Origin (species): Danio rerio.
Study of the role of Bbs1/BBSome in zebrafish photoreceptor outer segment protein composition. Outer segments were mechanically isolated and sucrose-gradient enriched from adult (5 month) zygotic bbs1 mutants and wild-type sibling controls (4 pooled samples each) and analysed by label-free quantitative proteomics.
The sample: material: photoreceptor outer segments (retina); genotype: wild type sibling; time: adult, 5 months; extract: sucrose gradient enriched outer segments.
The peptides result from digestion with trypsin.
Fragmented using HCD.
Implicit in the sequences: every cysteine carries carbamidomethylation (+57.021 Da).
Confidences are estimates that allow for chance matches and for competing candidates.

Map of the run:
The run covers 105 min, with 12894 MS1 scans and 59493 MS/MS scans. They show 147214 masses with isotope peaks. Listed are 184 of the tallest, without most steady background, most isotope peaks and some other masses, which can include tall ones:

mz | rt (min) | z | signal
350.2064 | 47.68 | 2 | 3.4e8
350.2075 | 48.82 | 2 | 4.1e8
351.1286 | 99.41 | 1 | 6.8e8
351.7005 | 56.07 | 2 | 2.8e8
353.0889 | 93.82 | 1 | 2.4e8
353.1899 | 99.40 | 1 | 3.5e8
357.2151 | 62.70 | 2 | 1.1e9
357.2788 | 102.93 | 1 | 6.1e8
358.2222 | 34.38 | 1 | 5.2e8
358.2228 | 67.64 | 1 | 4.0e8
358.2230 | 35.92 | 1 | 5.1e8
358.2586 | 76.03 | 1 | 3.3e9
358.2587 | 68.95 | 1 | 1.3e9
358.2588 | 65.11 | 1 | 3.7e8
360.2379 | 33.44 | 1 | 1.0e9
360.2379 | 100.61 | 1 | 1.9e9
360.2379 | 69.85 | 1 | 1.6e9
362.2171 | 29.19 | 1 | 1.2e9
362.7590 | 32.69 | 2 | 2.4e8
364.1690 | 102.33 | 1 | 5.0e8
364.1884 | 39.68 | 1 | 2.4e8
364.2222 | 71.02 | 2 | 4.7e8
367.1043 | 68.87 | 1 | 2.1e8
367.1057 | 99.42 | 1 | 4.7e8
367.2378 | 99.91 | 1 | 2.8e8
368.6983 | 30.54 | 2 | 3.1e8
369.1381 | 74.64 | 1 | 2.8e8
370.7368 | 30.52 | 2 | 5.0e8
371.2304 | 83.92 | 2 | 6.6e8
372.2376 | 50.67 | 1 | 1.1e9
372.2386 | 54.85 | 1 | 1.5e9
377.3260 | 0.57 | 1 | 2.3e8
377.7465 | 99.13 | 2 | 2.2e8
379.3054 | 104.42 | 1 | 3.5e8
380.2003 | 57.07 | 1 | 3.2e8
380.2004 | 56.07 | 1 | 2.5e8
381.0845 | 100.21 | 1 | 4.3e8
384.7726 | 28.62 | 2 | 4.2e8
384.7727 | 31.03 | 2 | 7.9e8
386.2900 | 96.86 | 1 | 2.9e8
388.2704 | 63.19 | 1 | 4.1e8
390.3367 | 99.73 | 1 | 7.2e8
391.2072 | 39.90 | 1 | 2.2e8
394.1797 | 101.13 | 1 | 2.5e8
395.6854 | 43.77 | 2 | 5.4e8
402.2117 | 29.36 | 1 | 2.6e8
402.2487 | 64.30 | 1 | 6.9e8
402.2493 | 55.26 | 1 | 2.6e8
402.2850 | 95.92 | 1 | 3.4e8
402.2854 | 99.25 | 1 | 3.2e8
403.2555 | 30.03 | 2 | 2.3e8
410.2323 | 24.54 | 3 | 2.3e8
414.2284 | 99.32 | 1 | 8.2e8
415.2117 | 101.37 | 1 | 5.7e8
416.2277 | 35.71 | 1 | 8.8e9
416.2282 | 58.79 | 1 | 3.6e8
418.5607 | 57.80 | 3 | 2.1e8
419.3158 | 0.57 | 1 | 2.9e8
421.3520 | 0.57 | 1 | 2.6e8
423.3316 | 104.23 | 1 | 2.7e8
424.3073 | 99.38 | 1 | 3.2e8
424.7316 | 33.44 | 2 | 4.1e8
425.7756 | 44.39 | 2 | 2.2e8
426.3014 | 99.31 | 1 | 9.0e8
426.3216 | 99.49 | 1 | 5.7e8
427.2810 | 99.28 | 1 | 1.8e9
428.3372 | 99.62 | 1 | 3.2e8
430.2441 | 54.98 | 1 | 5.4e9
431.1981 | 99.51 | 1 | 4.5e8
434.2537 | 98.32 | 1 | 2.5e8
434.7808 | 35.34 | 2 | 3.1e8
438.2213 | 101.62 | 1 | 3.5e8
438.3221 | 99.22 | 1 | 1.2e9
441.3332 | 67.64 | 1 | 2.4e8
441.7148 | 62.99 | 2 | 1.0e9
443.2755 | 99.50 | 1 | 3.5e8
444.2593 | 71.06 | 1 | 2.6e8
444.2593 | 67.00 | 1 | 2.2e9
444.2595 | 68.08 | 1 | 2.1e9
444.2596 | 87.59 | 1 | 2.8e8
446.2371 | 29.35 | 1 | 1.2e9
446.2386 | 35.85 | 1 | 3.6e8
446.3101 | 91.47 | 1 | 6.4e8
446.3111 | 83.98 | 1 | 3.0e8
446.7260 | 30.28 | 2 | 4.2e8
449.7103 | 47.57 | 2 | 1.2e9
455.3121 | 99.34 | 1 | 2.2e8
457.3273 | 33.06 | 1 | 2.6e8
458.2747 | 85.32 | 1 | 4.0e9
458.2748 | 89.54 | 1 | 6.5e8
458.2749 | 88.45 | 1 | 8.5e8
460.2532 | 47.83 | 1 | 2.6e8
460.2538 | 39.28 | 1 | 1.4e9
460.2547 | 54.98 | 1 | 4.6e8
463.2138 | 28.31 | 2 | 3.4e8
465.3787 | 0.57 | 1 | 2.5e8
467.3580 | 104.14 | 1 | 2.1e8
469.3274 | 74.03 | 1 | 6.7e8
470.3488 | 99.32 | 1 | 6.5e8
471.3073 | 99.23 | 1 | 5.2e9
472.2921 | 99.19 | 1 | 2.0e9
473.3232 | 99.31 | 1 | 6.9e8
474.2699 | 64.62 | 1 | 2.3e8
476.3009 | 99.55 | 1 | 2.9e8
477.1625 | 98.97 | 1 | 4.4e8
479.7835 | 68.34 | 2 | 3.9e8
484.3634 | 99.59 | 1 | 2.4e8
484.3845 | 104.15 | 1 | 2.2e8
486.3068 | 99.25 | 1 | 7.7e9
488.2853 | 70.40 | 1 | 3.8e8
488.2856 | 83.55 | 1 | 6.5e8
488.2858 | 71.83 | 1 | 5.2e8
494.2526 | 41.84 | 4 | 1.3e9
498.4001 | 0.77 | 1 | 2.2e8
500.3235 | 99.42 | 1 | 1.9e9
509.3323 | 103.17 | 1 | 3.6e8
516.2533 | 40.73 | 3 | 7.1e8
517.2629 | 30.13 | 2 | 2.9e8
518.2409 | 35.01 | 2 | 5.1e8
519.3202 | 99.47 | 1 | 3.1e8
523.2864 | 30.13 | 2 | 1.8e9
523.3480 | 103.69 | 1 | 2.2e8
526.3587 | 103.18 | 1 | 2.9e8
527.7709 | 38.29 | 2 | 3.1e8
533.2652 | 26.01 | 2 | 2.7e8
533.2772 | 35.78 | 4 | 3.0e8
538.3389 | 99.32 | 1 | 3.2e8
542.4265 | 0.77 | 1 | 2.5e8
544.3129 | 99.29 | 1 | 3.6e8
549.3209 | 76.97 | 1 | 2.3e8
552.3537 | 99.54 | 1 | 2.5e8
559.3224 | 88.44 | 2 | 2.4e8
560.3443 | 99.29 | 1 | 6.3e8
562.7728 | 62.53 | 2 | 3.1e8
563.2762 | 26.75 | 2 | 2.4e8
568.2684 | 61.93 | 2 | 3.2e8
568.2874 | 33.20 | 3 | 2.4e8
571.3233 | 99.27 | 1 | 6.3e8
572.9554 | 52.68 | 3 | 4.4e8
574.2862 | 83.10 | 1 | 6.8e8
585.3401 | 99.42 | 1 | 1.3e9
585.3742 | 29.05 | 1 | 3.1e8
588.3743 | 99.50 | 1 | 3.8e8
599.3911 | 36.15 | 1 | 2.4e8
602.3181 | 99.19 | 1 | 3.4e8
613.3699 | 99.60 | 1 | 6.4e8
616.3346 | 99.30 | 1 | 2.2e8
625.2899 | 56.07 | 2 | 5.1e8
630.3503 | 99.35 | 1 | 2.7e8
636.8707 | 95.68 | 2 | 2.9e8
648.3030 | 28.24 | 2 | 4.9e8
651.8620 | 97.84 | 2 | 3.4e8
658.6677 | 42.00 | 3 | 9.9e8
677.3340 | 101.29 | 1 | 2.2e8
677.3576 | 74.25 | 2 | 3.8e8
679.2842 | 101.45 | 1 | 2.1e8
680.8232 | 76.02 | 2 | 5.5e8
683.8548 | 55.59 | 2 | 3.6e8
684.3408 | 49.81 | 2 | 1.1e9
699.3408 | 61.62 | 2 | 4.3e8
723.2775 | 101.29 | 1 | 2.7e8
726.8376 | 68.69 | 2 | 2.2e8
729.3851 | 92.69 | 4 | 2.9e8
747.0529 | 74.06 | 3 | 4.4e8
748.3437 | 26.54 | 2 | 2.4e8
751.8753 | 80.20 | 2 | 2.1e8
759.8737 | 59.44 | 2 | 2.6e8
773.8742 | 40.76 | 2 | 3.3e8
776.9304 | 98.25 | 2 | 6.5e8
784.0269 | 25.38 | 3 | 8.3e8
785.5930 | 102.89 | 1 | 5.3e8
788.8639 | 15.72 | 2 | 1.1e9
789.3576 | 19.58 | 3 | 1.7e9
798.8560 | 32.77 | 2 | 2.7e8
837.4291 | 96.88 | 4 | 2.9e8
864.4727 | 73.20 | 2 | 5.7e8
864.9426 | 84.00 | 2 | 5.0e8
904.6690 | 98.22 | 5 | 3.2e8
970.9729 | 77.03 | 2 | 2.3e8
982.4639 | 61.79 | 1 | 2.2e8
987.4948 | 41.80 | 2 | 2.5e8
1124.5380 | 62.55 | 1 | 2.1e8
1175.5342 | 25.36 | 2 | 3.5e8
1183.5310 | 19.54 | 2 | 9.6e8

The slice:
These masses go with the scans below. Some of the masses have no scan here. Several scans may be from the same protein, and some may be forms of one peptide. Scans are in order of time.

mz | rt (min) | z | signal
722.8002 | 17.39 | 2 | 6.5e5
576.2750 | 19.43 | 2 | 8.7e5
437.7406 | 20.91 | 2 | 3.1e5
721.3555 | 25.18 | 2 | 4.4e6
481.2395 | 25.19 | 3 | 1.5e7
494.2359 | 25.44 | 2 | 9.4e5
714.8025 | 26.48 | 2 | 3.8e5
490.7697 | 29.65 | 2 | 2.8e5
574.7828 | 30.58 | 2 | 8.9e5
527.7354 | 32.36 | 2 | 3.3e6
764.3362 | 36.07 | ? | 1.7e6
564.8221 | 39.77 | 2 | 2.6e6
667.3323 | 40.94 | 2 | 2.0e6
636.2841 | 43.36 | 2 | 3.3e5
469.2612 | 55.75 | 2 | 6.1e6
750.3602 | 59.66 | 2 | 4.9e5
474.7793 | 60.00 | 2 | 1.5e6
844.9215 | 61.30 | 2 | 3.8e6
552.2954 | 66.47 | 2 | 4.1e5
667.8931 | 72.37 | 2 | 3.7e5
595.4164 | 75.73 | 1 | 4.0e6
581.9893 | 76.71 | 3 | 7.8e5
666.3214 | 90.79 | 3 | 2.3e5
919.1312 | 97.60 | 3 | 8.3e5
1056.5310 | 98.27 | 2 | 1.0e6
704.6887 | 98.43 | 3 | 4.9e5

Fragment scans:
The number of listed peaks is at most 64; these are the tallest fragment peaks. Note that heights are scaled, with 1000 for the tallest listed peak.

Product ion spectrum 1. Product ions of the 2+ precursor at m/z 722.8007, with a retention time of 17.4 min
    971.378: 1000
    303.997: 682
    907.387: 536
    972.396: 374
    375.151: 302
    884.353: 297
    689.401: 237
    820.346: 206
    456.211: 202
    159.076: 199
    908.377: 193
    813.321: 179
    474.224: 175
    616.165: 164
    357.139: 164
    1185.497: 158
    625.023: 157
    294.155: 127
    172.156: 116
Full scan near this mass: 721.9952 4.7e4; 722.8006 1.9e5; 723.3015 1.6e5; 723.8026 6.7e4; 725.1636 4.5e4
Fragment assignments: 294.16 [y(2) +M[+15.9949]K] | 813.32 [y(6)] | 884.35 [y(7) +A] | 971.38 [y(8) +S] | 1185.50 [y(10) +DV] | 159.08 [b(2) +GT] | 375.15 [b(4) +TD] | 474.22 [b(5) +V] | 907.39 [y(8)-CH4SO] | 357.14 [b(4)-H2O] | 456.21 [b(5)-H2O]
Shortlist:
- GTTDVSADM[+15.9949]QEM[+15.9949]K, probability 99%
From: Solute carrier family 2 member 1b (slc2a1b, F1R0Q1)

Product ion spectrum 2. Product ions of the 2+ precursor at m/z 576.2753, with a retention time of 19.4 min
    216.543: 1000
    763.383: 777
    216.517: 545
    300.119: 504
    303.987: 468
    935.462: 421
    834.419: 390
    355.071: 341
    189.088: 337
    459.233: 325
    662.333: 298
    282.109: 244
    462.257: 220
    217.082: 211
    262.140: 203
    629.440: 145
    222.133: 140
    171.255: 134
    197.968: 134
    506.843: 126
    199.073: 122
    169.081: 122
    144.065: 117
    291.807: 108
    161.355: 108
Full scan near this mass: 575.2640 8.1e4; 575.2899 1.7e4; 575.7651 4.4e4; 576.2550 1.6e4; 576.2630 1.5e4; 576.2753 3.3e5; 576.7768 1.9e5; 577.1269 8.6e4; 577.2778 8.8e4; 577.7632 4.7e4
Fragment assignments: 262.14 [y(2) +DK] | 462.26 [y(4) +TV] | 662.33 [y(6) +AE] | 763.38 [y(7) +T] | 834.42 [y(8) +A] | 935.46 [y(9) +T] | 217.08 [b(2) +DT] | 459.23 [y(9)-H2O 2+] | 199.07 [b(2)-H2O] | 300.12 [b(3)-H2O] | 189.09 [a(2)]
Shortlist:
- DTTATAETVDK, probability 99%
From: Very long-chain specific acyl-CoA dehydrogenase, mitochondrial (acadvl, A0AB32TU96)

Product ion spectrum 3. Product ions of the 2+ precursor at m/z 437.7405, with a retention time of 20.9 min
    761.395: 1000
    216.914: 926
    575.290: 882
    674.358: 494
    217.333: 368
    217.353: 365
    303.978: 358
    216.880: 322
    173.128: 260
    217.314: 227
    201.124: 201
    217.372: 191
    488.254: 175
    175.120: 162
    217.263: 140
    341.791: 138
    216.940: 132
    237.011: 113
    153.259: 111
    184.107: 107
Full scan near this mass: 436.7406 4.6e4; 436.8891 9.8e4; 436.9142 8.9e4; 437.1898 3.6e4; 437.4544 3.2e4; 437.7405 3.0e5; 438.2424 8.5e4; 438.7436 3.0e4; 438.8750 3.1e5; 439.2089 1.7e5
Fragment assignments: 175.12 [y(1) +R] | 488.25 [y(4) +ANQ] | 575.29 [y(5) +S] | 674.36 [y(6) +V] | 761.40 [y(7) +S] | 201.12 [b(2) +IS] | 173.13 [a(2)]
Shortlist:
- ISVSANQR, probability 95%
From: WD repeat-containing protein 37 (wdr37, A0A8M3AVV6)

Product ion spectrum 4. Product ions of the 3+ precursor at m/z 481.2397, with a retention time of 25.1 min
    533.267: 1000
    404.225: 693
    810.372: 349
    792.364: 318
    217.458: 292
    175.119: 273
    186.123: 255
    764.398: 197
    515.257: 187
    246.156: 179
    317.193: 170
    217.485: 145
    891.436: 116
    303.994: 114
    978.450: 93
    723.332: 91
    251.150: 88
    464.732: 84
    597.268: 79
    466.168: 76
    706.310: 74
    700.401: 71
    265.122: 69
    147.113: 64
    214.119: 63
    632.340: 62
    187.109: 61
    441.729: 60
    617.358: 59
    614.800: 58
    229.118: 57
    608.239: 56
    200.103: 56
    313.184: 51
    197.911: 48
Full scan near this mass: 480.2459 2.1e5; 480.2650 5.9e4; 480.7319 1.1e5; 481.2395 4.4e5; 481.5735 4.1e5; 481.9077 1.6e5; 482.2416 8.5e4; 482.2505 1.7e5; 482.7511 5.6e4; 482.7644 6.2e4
Fragment assignments: 175.12 [y(1) +R] | 246.16 [y(2) +A] | 317.19 [y(3) +A] | 404.23 [y(4) +S] | 533.27 [y(5) +E] | 632.34 [y(6) +V] | 978.45 [y(10)] | 614.80 [y(12) 2+ +IH] | 214.12 [b(2) +NV] | 810.37 [b(8)] | 515.26 [y(5)-H2O] | 706.31 [b(7)-NH3] | 792.36 [b(8)-H2O] | 891.44 [b(9)-H2O] | 186.12 [a(2)] | 187.11 [int SV] | 229.12 [int VE] | 251.15 [int IH]
Shortlist:
- NVIHGSDSVESAAR, probability 99%
From: Nucleoside diphosphate kinase 3 (nme3, Q9PTF3)

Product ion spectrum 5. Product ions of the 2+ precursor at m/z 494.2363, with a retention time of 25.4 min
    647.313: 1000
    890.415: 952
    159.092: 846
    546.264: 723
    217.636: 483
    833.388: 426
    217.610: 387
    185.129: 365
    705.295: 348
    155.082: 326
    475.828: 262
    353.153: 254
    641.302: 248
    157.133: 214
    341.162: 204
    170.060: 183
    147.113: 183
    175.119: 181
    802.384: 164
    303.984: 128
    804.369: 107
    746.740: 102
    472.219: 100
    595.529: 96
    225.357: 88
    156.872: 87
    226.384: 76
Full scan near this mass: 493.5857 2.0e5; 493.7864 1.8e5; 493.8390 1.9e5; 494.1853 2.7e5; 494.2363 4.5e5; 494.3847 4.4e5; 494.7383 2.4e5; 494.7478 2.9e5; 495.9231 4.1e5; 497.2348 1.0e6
Fragment assignments: 175.12 [y(1) +R] | 546.26 [y(5)] | 647.31 [y(6) +T] | 833.39 [y(7) +W] | 890.42 [y(8) +G] | 155.08 [b(2) +PG] | 341.16 [b(3) +W] | 472.22 [y(4)-NH3] | 159.09 [Imm-W]
Shortlist:
- PGWTGANER, probability 99%
From: Nucleoside diphosphate kinase 3 (nme3, Q9PTF3)

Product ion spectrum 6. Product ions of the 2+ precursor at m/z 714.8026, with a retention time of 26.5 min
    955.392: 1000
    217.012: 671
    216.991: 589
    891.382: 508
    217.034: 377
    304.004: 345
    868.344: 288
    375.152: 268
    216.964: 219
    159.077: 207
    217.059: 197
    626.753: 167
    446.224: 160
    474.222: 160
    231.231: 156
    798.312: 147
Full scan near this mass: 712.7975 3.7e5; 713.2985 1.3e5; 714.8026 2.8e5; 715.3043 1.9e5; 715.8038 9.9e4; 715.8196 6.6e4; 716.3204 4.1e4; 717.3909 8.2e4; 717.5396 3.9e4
Relative to scan 1, this peptide measures about 16.00 Da lighter. Recurring here: that scan's b(2), b(4) and b(5). Moved by the same mass: scan 1's y(8) to 955.39.
Fragment assignments: 955.39 [y(8)] | 159.08 [b(2) +GT] | 375.15 [b(4) +TD] | 474.22 [b(5) +V] | 446.22 [a(5)]
Shortlist:
- GTTDVSADMQEM[+15.9949]K, probability 50%
- GTTDVSADM[+15.9949]QEMK, probability 40%
The site of the modification is ambiguous.
From: Solute carrier family 2 member 1b (slc2a1b, F1R0Q1)

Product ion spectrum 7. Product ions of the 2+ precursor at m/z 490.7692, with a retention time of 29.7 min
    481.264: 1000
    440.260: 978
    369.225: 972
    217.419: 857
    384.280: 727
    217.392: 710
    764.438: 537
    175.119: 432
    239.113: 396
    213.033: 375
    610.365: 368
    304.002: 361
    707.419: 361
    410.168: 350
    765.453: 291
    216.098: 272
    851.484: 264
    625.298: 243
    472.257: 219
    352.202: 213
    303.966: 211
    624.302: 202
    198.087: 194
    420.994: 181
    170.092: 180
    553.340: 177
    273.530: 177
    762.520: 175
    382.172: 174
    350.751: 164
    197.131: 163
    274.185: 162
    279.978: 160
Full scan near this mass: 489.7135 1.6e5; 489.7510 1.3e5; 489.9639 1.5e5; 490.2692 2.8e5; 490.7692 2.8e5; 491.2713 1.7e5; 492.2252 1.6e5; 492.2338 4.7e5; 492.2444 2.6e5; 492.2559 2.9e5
Fragment assignments: 175.12 [y(1) +R] | 369.23 [y(3) +PP] | 440.26 [y(4) +A] | 553.34 [y(5) +L] | 610.37 [y(6) +G] | 707.42 [y(7) +P] | 764.44 [y(8) +G] | 851.48 [y(9) +S] | 216.10 [b(2) +QS] | 352.20 [y(3)-NH3] | 198.09 [b(2)-H2O] | 410.17 [b(5)-NH3] | 481.26 [p-H2O 2+]
Shortlist:
- QSGPGLAPPR picked at isotope +1, probability 99%
From: Adapter molecule crk (crk, Q6DEM2)

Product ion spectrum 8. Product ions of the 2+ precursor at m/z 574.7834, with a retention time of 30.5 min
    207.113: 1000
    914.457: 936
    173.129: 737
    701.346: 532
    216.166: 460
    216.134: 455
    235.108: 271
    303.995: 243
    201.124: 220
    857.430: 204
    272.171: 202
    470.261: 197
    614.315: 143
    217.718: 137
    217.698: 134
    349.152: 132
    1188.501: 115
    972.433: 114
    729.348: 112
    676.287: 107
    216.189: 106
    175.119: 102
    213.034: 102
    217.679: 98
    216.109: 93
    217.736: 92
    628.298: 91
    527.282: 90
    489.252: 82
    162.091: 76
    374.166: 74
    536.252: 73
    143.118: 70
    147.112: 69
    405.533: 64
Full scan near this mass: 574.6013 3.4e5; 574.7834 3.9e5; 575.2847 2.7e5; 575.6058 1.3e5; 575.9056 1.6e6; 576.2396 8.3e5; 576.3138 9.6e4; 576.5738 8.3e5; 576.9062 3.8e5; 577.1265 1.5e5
Fragment assignments: 147.11 [y(1) +K] | 470.26 [y(4) +PPE] | 527.28 [y(5) +G] | 614.32 [y(6) +S] | 701.35 [y(7) +S] | 857.43 [y(9) +GV] | 914.46 [y(10) +G] | 235.11 [b(2) +SF] | 349.15 [b(4) +GG] | 207.11 [a(2)]
Shortlist:
- SFGGVSSGPPEK, probability 99%
From: Very long-chain specific acyl-CoA dehydrogenase, mitochondrial (acadvl, A0AB32TU96)
Likely co-fragmented peptide: TVAVYSEQDTGQMHR/3 at m/z 574.60, with 175.12 [y(1)] | 201.12 [b(2)] | 628.30 [y(5)] | 729.35 [y(6)] | 972.43 [y(8)] | 1188.50 [y(10)]

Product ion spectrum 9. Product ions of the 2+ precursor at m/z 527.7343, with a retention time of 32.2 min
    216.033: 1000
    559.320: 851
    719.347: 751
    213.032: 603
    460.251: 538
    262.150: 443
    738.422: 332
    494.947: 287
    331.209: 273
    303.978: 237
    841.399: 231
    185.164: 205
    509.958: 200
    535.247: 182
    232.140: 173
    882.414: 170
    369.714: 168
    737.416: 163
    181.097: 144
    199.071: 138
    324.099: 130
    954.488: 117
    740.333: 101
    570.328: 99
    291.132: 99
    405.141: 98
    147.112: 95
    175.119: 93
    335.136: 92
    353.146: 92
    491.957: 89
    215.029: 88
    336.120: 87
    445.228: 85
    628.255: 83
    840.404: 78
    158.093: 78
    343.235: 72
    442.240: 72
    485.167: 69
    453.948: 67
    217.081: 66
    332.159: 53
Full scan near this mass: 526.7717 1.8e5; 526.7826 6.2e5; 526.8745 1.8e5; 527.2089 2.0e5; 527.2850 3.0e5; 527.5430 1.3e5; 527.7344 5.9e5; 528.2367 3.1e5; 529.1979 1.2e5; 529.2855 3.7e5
Fragment assignments: 175.12 [y(1) +R] | 232.14 [y(2) +G] | 331.21 [y(3) +V] | 460.25 [y(4) +E] | 559.32 [y(5) +V] | 719.35 [y(6) +C] | 882.41 [y(7) +Y] | 336.12 [b(3) +GDY] | 158.09 [y(1)-NH3] | 442.24 [y(4)-H2O]
Shortlist:
- GDYCVEVGR, probability 99%
From: Nucleoside diphosphate kinase 3 (nme3, Q9PTF3)

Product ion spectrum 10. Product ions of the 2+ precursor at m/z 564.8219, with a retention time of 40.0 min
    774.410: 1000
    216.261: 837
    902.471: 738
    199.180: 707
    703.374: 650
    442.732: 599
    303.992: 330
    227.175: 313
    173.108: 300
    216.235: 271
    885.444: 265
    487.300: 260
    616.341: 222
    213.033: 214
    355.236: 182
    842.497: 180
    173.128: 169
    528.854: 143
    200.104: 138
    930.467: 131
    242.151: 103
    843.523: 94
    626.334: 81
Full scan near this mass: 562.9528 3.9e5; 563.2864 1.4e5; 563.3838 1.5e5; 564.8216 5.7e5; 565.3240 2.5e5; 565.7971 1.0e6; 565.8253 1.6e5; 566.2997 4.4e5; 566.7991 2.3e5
Fragment assignments: 487.30 [y(4)] | 616.34 [y(5) +E] | 703.37 [y(6) +S] | 774.41 [y(7) +A] | 902.47 [y(8) +Q] | 227.18 [b(2) +LL] | 355.24 [b(3) +Q] | 885.44 [y(8)-NH3] | 442.73 [y(8)-H2O 2+] | 199.18 [a(2)] | 200.10 [int QA] | 242.15 [int LQ]
Shortlist:
- LLQASEAQLR, probability 99%
From: Nucleoside diphosphate kinase 3 (nme3, Q9PTF3)

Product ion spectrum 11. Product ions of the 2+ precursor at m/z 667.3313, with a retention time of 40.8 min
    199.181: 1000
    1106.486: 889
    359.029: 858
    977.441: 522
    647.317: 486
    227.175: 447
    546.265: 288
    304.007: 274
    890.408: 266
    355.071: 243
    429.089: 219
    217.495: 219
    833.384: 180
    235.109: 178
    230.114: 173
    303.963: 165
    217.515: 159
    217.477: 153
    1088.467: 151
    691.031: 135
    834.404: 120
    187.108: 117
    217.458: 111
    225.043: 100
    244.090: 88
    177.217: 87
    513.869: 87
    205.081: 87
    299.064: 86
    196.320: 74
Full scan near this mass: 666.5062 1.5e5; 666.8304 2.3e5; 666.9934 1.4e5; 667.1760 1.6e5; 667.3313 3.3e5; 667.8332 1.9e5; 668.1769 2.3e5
Fragment assignments: 546.27 [y(5)] | 647.32 [y(6) +T] | 833.38 [y(7) +W] | 890.41 [y(8) +G] | 977.44 [y(9) +S] | 1106.49 [y(10) +E] | 227.18 [b(2) +II] | 1088.47 [y(10)-H2O] | 199.18 [a(2)] | 230.11 [int TGA] | 244.09 [int NE]
Shortlist:
- IIESGWTGANER picked at isotope +1, probability 99%
From: a variant or close relative of Nucleoside diphosphate kinase 3 (nme3, Q9PTF3)

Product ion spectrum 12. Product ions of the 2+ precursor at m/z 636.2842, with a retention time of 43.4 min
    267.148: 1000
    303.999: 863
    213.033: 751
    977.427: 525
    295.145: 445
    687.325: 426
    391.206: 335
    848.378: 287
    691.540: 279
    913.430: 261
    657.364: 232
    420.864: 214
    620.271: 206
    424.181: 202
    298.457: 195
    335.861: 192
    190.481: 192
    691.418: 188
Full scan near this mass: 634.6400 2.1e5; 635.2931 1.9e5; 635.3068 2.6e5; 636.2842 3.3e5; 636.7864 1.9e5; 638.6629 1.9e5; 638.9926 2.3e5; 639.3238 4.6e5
Fragment assignments: 391.21 [y(3) +PM[+15.9949]K] | 620.27 [y(5) +ND] | 848.38 [y(7) +EV] | 977.43 [y(8) +E] | 295.15 [b(2) +FF] | 424.18 [b(3) +E] | 913.43 [y(8)-CH4SO] | 267.15 [a(2)]
Shortlist:
- FFEEVNDPM[+15.9949]K, probability 90%
From: Very long-chain specific acyl-CoA dehydrogenase, mitochondrial (acadvl, A0AB32TU96)

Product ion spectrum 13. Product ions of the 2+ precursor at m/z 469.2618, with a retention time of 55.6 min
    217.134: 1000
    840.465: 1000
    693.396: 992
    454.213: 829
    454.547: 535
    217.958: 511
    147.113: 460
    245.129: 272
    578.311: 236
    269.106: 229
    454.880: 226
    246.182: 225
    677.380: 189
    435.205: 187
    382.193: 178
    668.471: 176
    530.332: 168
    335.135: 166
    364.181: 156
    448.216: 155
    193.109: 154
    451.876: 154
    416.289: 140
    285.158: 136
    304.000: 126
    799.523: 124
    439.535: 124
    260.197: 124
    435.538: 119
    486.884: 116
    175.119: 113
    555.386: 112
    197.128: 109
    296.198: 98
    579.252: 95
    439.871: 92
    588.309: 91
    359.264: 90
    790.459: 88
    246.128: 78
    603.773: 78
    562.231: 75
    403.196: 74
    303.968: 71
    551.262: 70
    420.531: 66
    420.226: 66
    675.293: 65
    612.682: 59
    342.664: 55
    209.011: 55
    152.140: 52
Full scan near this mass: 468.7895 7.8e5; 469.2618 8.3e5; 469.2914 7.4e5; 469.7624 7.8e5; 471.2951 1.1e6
Fragment assignments: 147.11 [y(1) +K] | 246.18 [y(2) +V] | 359.26 [y(3) +L] | 416.29 [y(4) +G] | 530.33 [y(5) +N] | 693.40 [y(6) +Y] | 840.47 [y(7) +F] | 245.13 [b(2) +PF] | 579.25 [b(5) +YNG] | 562.23 [b(5)-NH3] | 217.13 [a(2)] | 551.26 [a(5)] | 285.16 [int NGL] | 335.14 [int YNG]
Shortlist:
- PFYNGLVK, probability 99%
From: Nucleoside diphosphate kinase 3 (nme3, Q9PTF3)

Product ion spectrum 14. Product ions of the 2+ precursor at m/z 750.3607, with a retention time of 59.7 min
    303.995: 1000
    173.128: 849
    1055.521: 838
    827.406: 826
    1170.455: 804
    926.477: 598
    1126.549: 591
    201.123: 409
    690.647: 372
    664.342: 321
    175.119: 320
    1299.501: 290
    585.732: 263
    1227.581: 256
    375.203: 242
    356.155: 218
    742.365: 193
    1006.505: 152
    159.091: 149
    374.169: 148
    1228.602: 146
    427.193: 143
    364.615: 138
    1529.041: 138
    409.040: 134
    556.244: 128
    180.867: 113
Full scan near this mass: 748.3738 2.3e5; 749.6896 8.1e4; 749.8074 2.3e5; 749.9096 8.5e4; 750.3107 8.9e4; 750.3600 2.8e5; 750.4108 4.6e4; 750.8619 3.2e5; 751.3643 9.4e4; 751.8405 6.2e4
Fragment assignments: 175.12 [y(1) +R] | 664.34 [y(5)] | 827.41 [y(6) +Y] | 926.48 [y(7) +V] | 1055.52 [y(8) +E] | 1126.55 [y(9) +A] | 1227.58 [y(10) +T] | 374.17 [b(4)] | 356.16 [b(4)-H2O] | 427.19 [b(5)-H2O] | 556.24 [b(6)-H2O]
Shortlist:
- ASNTAEVYFENVR, probability 99%
From: Very long-chain specific acyl-CoA dehydrogenase, mitochondrial (acadvl, A0AB32TU96)

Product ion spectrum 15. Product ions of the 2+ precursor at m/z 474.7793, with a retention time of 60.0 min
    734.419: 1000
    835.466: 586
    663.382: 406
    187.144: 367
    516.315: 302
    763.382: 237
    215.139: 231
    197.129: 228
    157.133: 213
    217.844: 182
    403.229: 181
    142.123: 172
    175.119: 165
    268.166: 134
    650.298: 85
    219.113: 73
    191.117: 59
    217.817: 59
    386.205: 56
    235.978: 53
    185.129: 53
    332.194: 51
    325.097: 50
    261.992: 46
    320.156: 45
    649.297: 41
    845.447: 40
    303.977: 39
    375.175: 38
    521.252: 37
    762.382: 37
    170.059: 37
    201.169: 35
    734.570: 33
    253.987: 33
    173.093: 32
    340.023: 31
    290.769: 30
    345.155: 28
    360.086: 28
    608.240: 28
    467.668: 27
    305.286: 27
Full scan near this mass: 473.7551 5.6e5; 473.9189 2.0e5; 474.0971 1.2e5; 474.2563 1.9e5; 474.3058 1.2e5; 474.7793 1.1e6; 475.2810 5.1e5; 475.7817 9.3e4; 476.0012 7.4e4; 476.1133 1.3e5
Fragment assignments: 175.12 [y(1) +R] | 403.23 [y(3) +VE] | 516.32 [y(4) +I] | 663.38 [y(5) +F] | 332.19 [y(5) 2+] | 734.42 [y(6) +A] | 835.47 [y(7) +T] | 215.14 [b(2) +IT] | 386.21 [y(3)-NH3] | 197.13 [b(2)-H2O] | 268.17 [b(3)-H2O] | 187.14 [a(2)] | 173.09 [int TA] | 191.12 [int AF-CO] | 219.11 [int AF]
Shortlist:
- ITAFIVER, probability 99%
From: Very long-chain specific acyl-CoA dehydrogenase, mitochondrial (acadvl, A0AB32TU96)

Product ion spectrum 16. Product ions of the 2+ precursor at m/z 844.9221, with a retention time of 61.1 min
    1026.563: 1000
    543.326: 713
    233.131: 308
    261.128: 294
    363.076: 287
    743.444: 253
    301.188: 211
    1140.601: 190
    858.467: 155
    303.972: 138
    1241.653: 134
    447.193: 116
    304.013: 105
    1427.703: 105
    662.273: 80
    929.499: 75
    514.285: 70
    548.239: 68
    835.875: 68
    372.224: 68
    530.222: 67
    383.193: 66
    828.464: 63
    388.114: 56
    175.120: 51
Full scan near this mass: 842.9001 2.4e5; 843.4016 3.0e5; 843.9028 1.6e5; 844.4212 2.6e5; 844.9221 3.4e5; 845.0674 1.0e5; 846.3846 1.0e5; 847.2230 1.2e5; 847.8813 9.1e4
Fragment assignments: 175.12 [y(1) +R] | 543.33 [y(5)] | 743.44 [y(7) +SL] | 858.47 [y(8) +D] | 929.50 [y(9) +A] | 1026.56 [y(10) +P] | 1140.60 [y(11) +N] | 1241.65 [y(12) +T] | 1427.70 [y(14) +GE] | 261.13 [b(2) +M[+15.9949]L] | 447.19 [b(4) +GE] | 548.24 [b(5) +T] | 662.27 [b(6) +N] | 372.22 [y(3)-NH3] | 383.19 [b(4)-CH4SO] | 530.22 [b(5)-H2O] | 233.13 [a(2)]
Shortlist:
- M[+15.9949]LGETNPADSLPGTIR picked at isotope +1, probability 99%
From: Nucleoside diphosphate kinase 3 (nme3, Q9PTF3)

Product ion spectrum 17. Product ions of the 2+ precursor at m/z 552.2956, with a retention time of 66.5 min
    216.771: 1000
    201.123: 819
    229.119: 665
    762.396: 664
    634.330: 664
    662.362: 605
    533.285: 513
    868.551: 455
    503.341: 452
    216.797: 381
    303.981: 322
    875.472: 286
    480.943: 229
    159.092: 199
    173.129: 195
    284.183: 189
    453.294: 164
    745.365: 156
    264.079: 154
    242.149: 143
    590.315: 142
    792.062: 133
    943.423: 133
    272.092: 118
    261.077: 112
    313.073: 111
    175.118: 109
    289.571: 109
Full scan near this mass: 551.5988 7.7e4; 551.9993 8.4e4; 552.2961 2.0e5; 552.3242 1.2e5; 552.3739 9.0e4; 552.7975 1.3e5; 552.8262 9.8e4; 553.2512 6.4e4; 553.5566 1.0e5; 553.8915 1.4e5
Fragment assignments: 175.12 [y(1) +R] | 533.29 [y(4) +PNF] | 634.33 [y(5) +T] | 762.40 [y(6) +Q] | 875.47 [y(7) +L] | 229.12 [b(2) +DL] | 745.37 [y(6)-NH3] | 201.12 [a(2)] | 242.15 [int LQ]
Shortlist:
- DLLQTPNFR, probability 99%
From: Glycerol-3-phosphate dehydrogenase 1-like protein (gpd1l, Q5XIZ6)

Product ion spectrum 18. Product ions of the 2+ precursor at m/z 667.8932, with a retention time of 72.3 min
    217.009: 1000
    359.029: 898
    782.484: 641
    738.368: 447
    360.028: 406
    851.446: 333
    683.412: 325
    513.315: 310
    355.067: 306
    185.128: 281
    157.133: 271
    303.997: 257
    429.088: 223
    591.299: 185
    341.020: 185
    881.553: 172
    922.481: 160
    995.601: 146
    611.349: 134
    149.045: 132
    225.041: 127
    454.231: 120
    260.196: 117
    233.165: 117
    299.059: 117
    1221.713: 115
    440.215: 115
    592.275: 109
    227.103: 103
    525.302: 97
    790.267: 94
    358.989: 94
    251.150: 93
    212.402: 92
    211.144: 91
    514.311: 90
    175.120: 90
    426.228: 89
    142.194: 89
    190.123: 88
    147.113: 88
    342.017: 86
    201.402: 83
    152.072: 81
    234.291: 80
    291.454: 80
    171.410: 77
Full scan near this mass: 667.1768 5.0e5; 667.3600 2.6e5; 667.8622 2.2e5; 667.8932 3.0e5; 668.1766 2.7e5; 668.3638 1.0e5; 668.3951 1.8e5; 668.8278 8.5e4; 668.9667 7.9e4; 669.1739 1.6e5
Fragment assignments: 175.12 [y(1) +R] | 513.32 [y(4) +PQL] | 683.41 [y(6) +AV] | 782.48 [y(7) +V] | 881.55 [y(8) +V] | 995.60 [y(9) +N] | 1221.71 [y(11) +PE] | 611.35 [y(11) 2+] | 211.14 [b(2) +LP] | 454.23 [b(4) +EN] | 440.22 [int PENV]
Shortlist:
- LPENVVAVPQLR, probability 99%
From: Glycerol-3-phosphate dehydrogenase 1-like protein (gpd1l, Q5XIZ6)

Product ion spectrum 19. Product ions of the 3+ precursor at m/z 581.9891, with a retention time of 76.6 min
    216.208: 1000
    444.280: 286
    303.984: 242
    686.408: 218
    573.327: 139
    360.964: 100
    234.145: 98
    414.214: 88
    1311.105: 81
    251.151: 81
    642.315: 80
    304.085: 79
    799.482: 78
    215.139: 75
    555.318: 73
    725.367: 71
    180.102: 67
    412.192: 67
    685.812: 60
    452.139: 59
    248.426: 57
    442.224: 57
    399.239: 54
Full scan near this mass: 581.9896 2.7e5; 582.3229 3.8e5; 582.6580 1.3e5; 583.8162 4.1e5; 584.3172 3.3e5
Fragment assignments: 234.15 [y(2) +SK] | 444.28 [y(4) +PI] | 573.33 [y(5) +E] | 686.41 [y(6) +I] | 799.48 [y(7) +L] | 251.15 [b(2) +IH] | 414.21 [b(3) +Y] | 642.32 [b(5) +LD] | 555.32 [y(5)-H2O] | 725.37 [b(6)-H2O]
Shortlist:
- IHYLDTTTLIEPISK, probability 99%
From: Adapter molecule crk (crk, Q6DEM2)

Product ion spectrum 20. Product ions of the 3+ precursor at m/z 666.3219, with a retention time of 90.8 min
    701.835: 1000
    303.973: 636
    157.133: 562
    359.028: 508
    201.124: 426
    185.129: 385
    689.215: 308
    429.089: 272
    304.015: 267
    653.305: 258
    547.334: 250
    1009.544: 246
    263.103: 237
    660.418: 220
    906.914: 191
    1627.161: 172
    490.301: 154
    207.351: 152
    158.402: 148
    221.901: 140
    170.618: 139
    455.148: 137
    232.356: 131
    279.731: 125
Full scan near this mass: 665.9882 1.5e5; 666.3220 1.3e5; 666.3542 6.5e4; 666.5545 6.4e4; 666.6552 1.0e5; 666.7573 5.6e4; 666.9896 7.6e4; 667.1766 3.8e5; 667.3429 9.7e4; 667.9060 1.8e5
Fragment assignments: 547.33 [y(4)] | 660.42 [y(5) +L] | 653.31 [y(11) 2+] | 701.84 [y(12) 2+ +P] | 185.13 [b(2) +AL] | 157.13 [a(2)]
Shortlist:
- ALFDFPGNDDEDLPFRK picked at isotope +1, probability 90%
From: Adapter molecule crk (crk, Q6DEM2)

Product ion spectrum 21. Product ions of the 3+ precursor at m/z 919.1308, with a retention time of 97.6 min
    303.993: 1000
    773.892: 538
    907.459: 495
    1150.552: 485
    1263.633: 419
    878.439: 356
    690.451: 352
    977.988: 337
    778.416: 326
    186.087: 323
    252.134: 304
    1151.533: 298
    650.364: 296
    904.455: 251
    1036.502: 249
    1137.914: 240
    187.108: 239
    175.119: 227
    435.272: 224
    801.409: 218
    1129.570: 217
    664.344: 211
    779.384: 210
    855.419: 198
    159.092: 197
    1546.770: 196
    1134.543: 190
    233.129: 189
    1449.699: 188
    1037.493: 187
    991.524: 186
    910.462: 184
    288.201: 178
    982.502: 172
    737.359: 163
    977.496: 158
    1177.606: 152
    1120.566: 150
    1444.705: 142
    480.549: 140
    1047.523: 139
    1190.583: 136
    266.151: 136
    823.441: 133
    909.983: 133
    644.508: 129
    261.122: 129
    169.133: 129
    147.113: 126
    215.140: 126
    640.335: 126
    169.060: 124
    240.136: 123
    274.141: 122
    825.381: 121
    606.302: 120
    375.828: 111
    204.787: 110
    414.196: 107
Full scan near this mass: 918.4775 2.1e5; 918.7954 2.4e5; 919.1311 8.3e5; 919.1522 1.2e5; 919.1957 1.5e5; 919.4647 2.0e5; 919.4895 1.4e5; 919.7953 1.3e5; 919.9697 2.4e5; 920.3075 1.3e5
Fragment assignments: 175.12 [y(1) +R] | 288.20 [y(2) +L] | 435.27 [y(3) +F] | 650.36 [y(5) +SQ] | 778.42 [y(6) +Q] | 907.46 [y(7) +E] | 1036.50 [y(8) +E] | 1150.55 [y(9) +N] | 1263.63 [y(10) +L] | 1546.77 [y(13) +PSV] | 773.89 [y(13) 2+] | 855.42 [y(14) 2+ +Y] | 977.50 [y(16) 2+ +FP] | 186.09 [b(2) +GQ] | 801.41 [b(8)] | 169.06 [b(2)-NH3] | 1190.58 [b(11)-H2O]
Shortlist:
- GQISTSQVFPYPSVLNEEQSQFLR picked at isotope +1, probability 99%
From: Very long-chain specific acyl-CoA dehydrogenase, mitochondrial (acadvl, A0AB32TU96)

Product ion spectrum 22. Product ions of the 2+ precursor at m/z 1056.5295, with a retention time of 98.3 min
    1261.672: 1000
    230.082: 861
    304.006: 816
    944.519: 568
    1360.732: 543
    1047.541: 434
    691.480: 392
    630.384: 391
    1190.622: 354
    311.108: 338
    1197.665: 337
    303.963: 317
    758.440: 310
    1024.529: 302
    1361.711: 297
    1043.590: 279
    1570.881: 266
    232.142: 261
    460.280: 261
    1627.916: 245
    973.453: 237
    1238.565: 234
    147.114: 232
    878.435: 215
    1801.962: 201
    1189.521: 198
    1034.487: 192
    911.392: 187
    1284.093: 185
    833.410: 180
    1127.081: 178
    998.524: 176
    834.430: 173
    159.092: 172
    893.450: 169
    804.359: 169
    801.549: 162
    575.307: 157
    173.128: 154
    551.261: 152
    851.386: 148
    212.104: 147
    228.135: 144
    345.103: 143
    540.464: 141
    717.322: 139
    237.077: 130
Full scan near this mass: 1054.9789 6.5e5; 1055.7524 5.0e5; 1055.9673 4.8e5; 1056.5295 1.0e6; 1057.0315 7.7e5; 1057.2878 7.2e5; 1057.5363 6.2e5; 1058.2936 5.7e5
Fragment assignments: 147.11 [y(1) +K] | 460.28 [y(4) +DVV] | 630.38 [y(6) +GL] | 758.44 [y(7) +Q] | 944.52 [y(8) +W] | 1043.59 [y(9) +V] | 1190.62 [y(10) +M[+15.9949]] | 1261.67 [y(11) +A] | 1360.73 [y(12) +V] | 1570.88 [y(14) +PI] | 1627.92 [y(15) +G] | 1801.96 [y(17) +SS] | 311.11 [b(2) +YM[+15.9949]] | 851.39 [b(8)] | 1197.67 [y(11)-CH4SO] | 1024.53 [p-CH4SO 2+] | 1047.54 [p-H2O 2+] | 159.09 [Imm-W]
Shortlist:
- YM[+15.9949]SSGPIVAM[+15.9949]VWQGLDVVK, probability 99%
From: Nucleoside diphosphate kinase 3 (nme3, Q9PTF3)

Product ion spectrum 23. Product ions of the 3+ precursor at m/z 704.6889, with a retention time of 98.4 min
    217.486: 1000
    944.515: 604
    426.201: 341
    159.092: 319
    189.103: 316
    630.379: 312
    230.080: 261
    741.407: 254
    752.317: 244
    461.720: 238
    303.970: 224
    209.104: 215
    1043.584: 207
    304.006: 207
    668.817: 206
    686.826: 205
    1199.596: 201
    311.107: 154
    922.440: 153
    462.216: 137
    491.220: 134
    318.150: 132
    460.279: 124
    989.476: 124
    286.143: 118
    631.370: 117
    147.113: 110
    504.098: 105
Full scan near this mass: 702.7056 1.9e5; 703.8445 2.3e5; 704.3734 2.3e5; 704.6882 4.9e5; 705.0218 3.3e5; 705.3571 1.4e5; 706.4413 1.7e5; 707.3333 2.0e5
Same neutral mass as scan 22, in a different charge state and at about the same time. Recurring here: scan 22's b(2), y(1), y(4), y(6), y(8) and y(9).
Fragment assignments: 147.11 [y(1) +K] | 460.28 [y(4) +DVV] | 630.38 [y(6) +GL] | 944.52 [y(8) +WQ] | 1043.58 [y(9) +V] | 311.11 [b(2) +YM[+15.9949]] | 752.32 [b(7)] | 922.44 [b(9) +VA] | 741.41 [y(7)-NH3] | 318.15 [int VAM[+15.9949]] | 159.09 [Imm-W]
Shortlist:
- YM[+15.9949]SSGPIVAM[+15.9949]VWQGLDVVK, probability 90%
From: Nucleoside diphosphate kinase 3 (nme3, Q9PTF3)

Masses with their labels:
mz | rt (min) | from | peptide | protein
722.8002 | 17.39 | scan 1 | GTTDVSADM[+15.9949]QEM[+15.9949]K | slc2a1b
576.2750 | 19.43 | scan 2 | DTTATAETVDK | acadvl
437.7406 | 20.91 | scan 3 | ISVSANQR | wdr37
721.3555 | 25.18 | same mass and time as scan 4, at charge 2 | NVIHGSDSVESAAR | nme3
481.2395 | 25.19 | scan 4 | NVIHGSDSVESAAR | nme3
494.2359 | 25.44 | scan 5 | PGWTGANER | nme3
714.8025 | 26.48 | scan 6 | GTTDVSADMQEM[+15.9949]K (site uncertain) | slc2a1b
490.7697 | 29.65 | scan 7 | QSGPGLAPPR picked at isotope +1 | crk
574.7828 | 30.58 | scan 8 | SFGGVSSGPPEK | acadvl
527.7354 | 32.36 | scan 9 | GDYCVEVGR | nme3
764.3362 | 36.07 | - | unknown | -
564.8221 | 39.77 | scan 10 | LLQASEAQLR | nme3
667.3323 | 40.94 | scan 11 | IIESGWTGANER picked at isotope +1 | a variant or close relative of nme3
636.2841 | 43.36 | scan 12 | FFEEVNDPM[+15.9949]K | acadvl
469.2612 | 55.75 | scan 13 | PFYNGLVK | nme3
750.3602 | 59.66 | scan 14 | ASNTAEVYFENVR | acadvl
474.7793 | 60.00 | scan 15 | ITAFIVER | acadvl
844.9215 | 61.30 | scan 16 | M[+15.9949]LGETNPADSLPGTIR picked at isotope +1 | nme3
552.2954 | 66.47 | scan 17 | DLLQTPNFR | gpd1l
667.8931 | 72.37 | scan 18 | LPENVVAVPQLR | gpd1l
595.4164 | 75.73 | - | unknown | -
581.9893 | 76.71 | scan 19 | IHYLDTTTLIEPISK | crk
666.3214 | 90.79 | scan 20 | ALFDFPGNDDEDLPFRK picked at isotope +1 | crk
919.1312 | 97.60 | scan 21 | GQISTSQVFPYPSVLNEEQSQFLR picked at isotope +1 | acadvl
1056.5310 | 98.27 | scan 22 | YM[+15.9949]SSGPIVAM[+15.9949]VWQGLDVVK | nme3
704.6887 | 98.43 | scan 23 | YM[+15.9949]SSGPIVAM[+15.9949]VWQGLDVVK | nme3

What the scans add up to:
- Scans 2, 8, 12, 14, 15 and 21: 6 peptides of Very long-chain specific acyl-CoA dehydrogenase, mitochondrial (acadvl, A0AB32TU96). These scans cover residues 58-68, 85-108, 117-126, 284-303 and 309-321 of its 659 residues.
- Scans 4, 5, 9, 10, 11, 13, 16, 22 and 23: 8 peptides of Nucleoside diphosphate kinase 3 (nme3, Q9PTF3) or of its close relatives.
- Scans 7, 19 and 20: 3 peptides of Adapter molecule crk (crk, Q6DEM2). These scans cover residues 70-79, 99-113 and 140-156 of its 311 residues.
- Scans 17 and 18: 2 peptides of Glycerol-3-phosphate dehydrogenase 1-like protein (gpd1l, Q5XIZ6). These scans cover residues 70-81 and 180-188 of its 351 residues.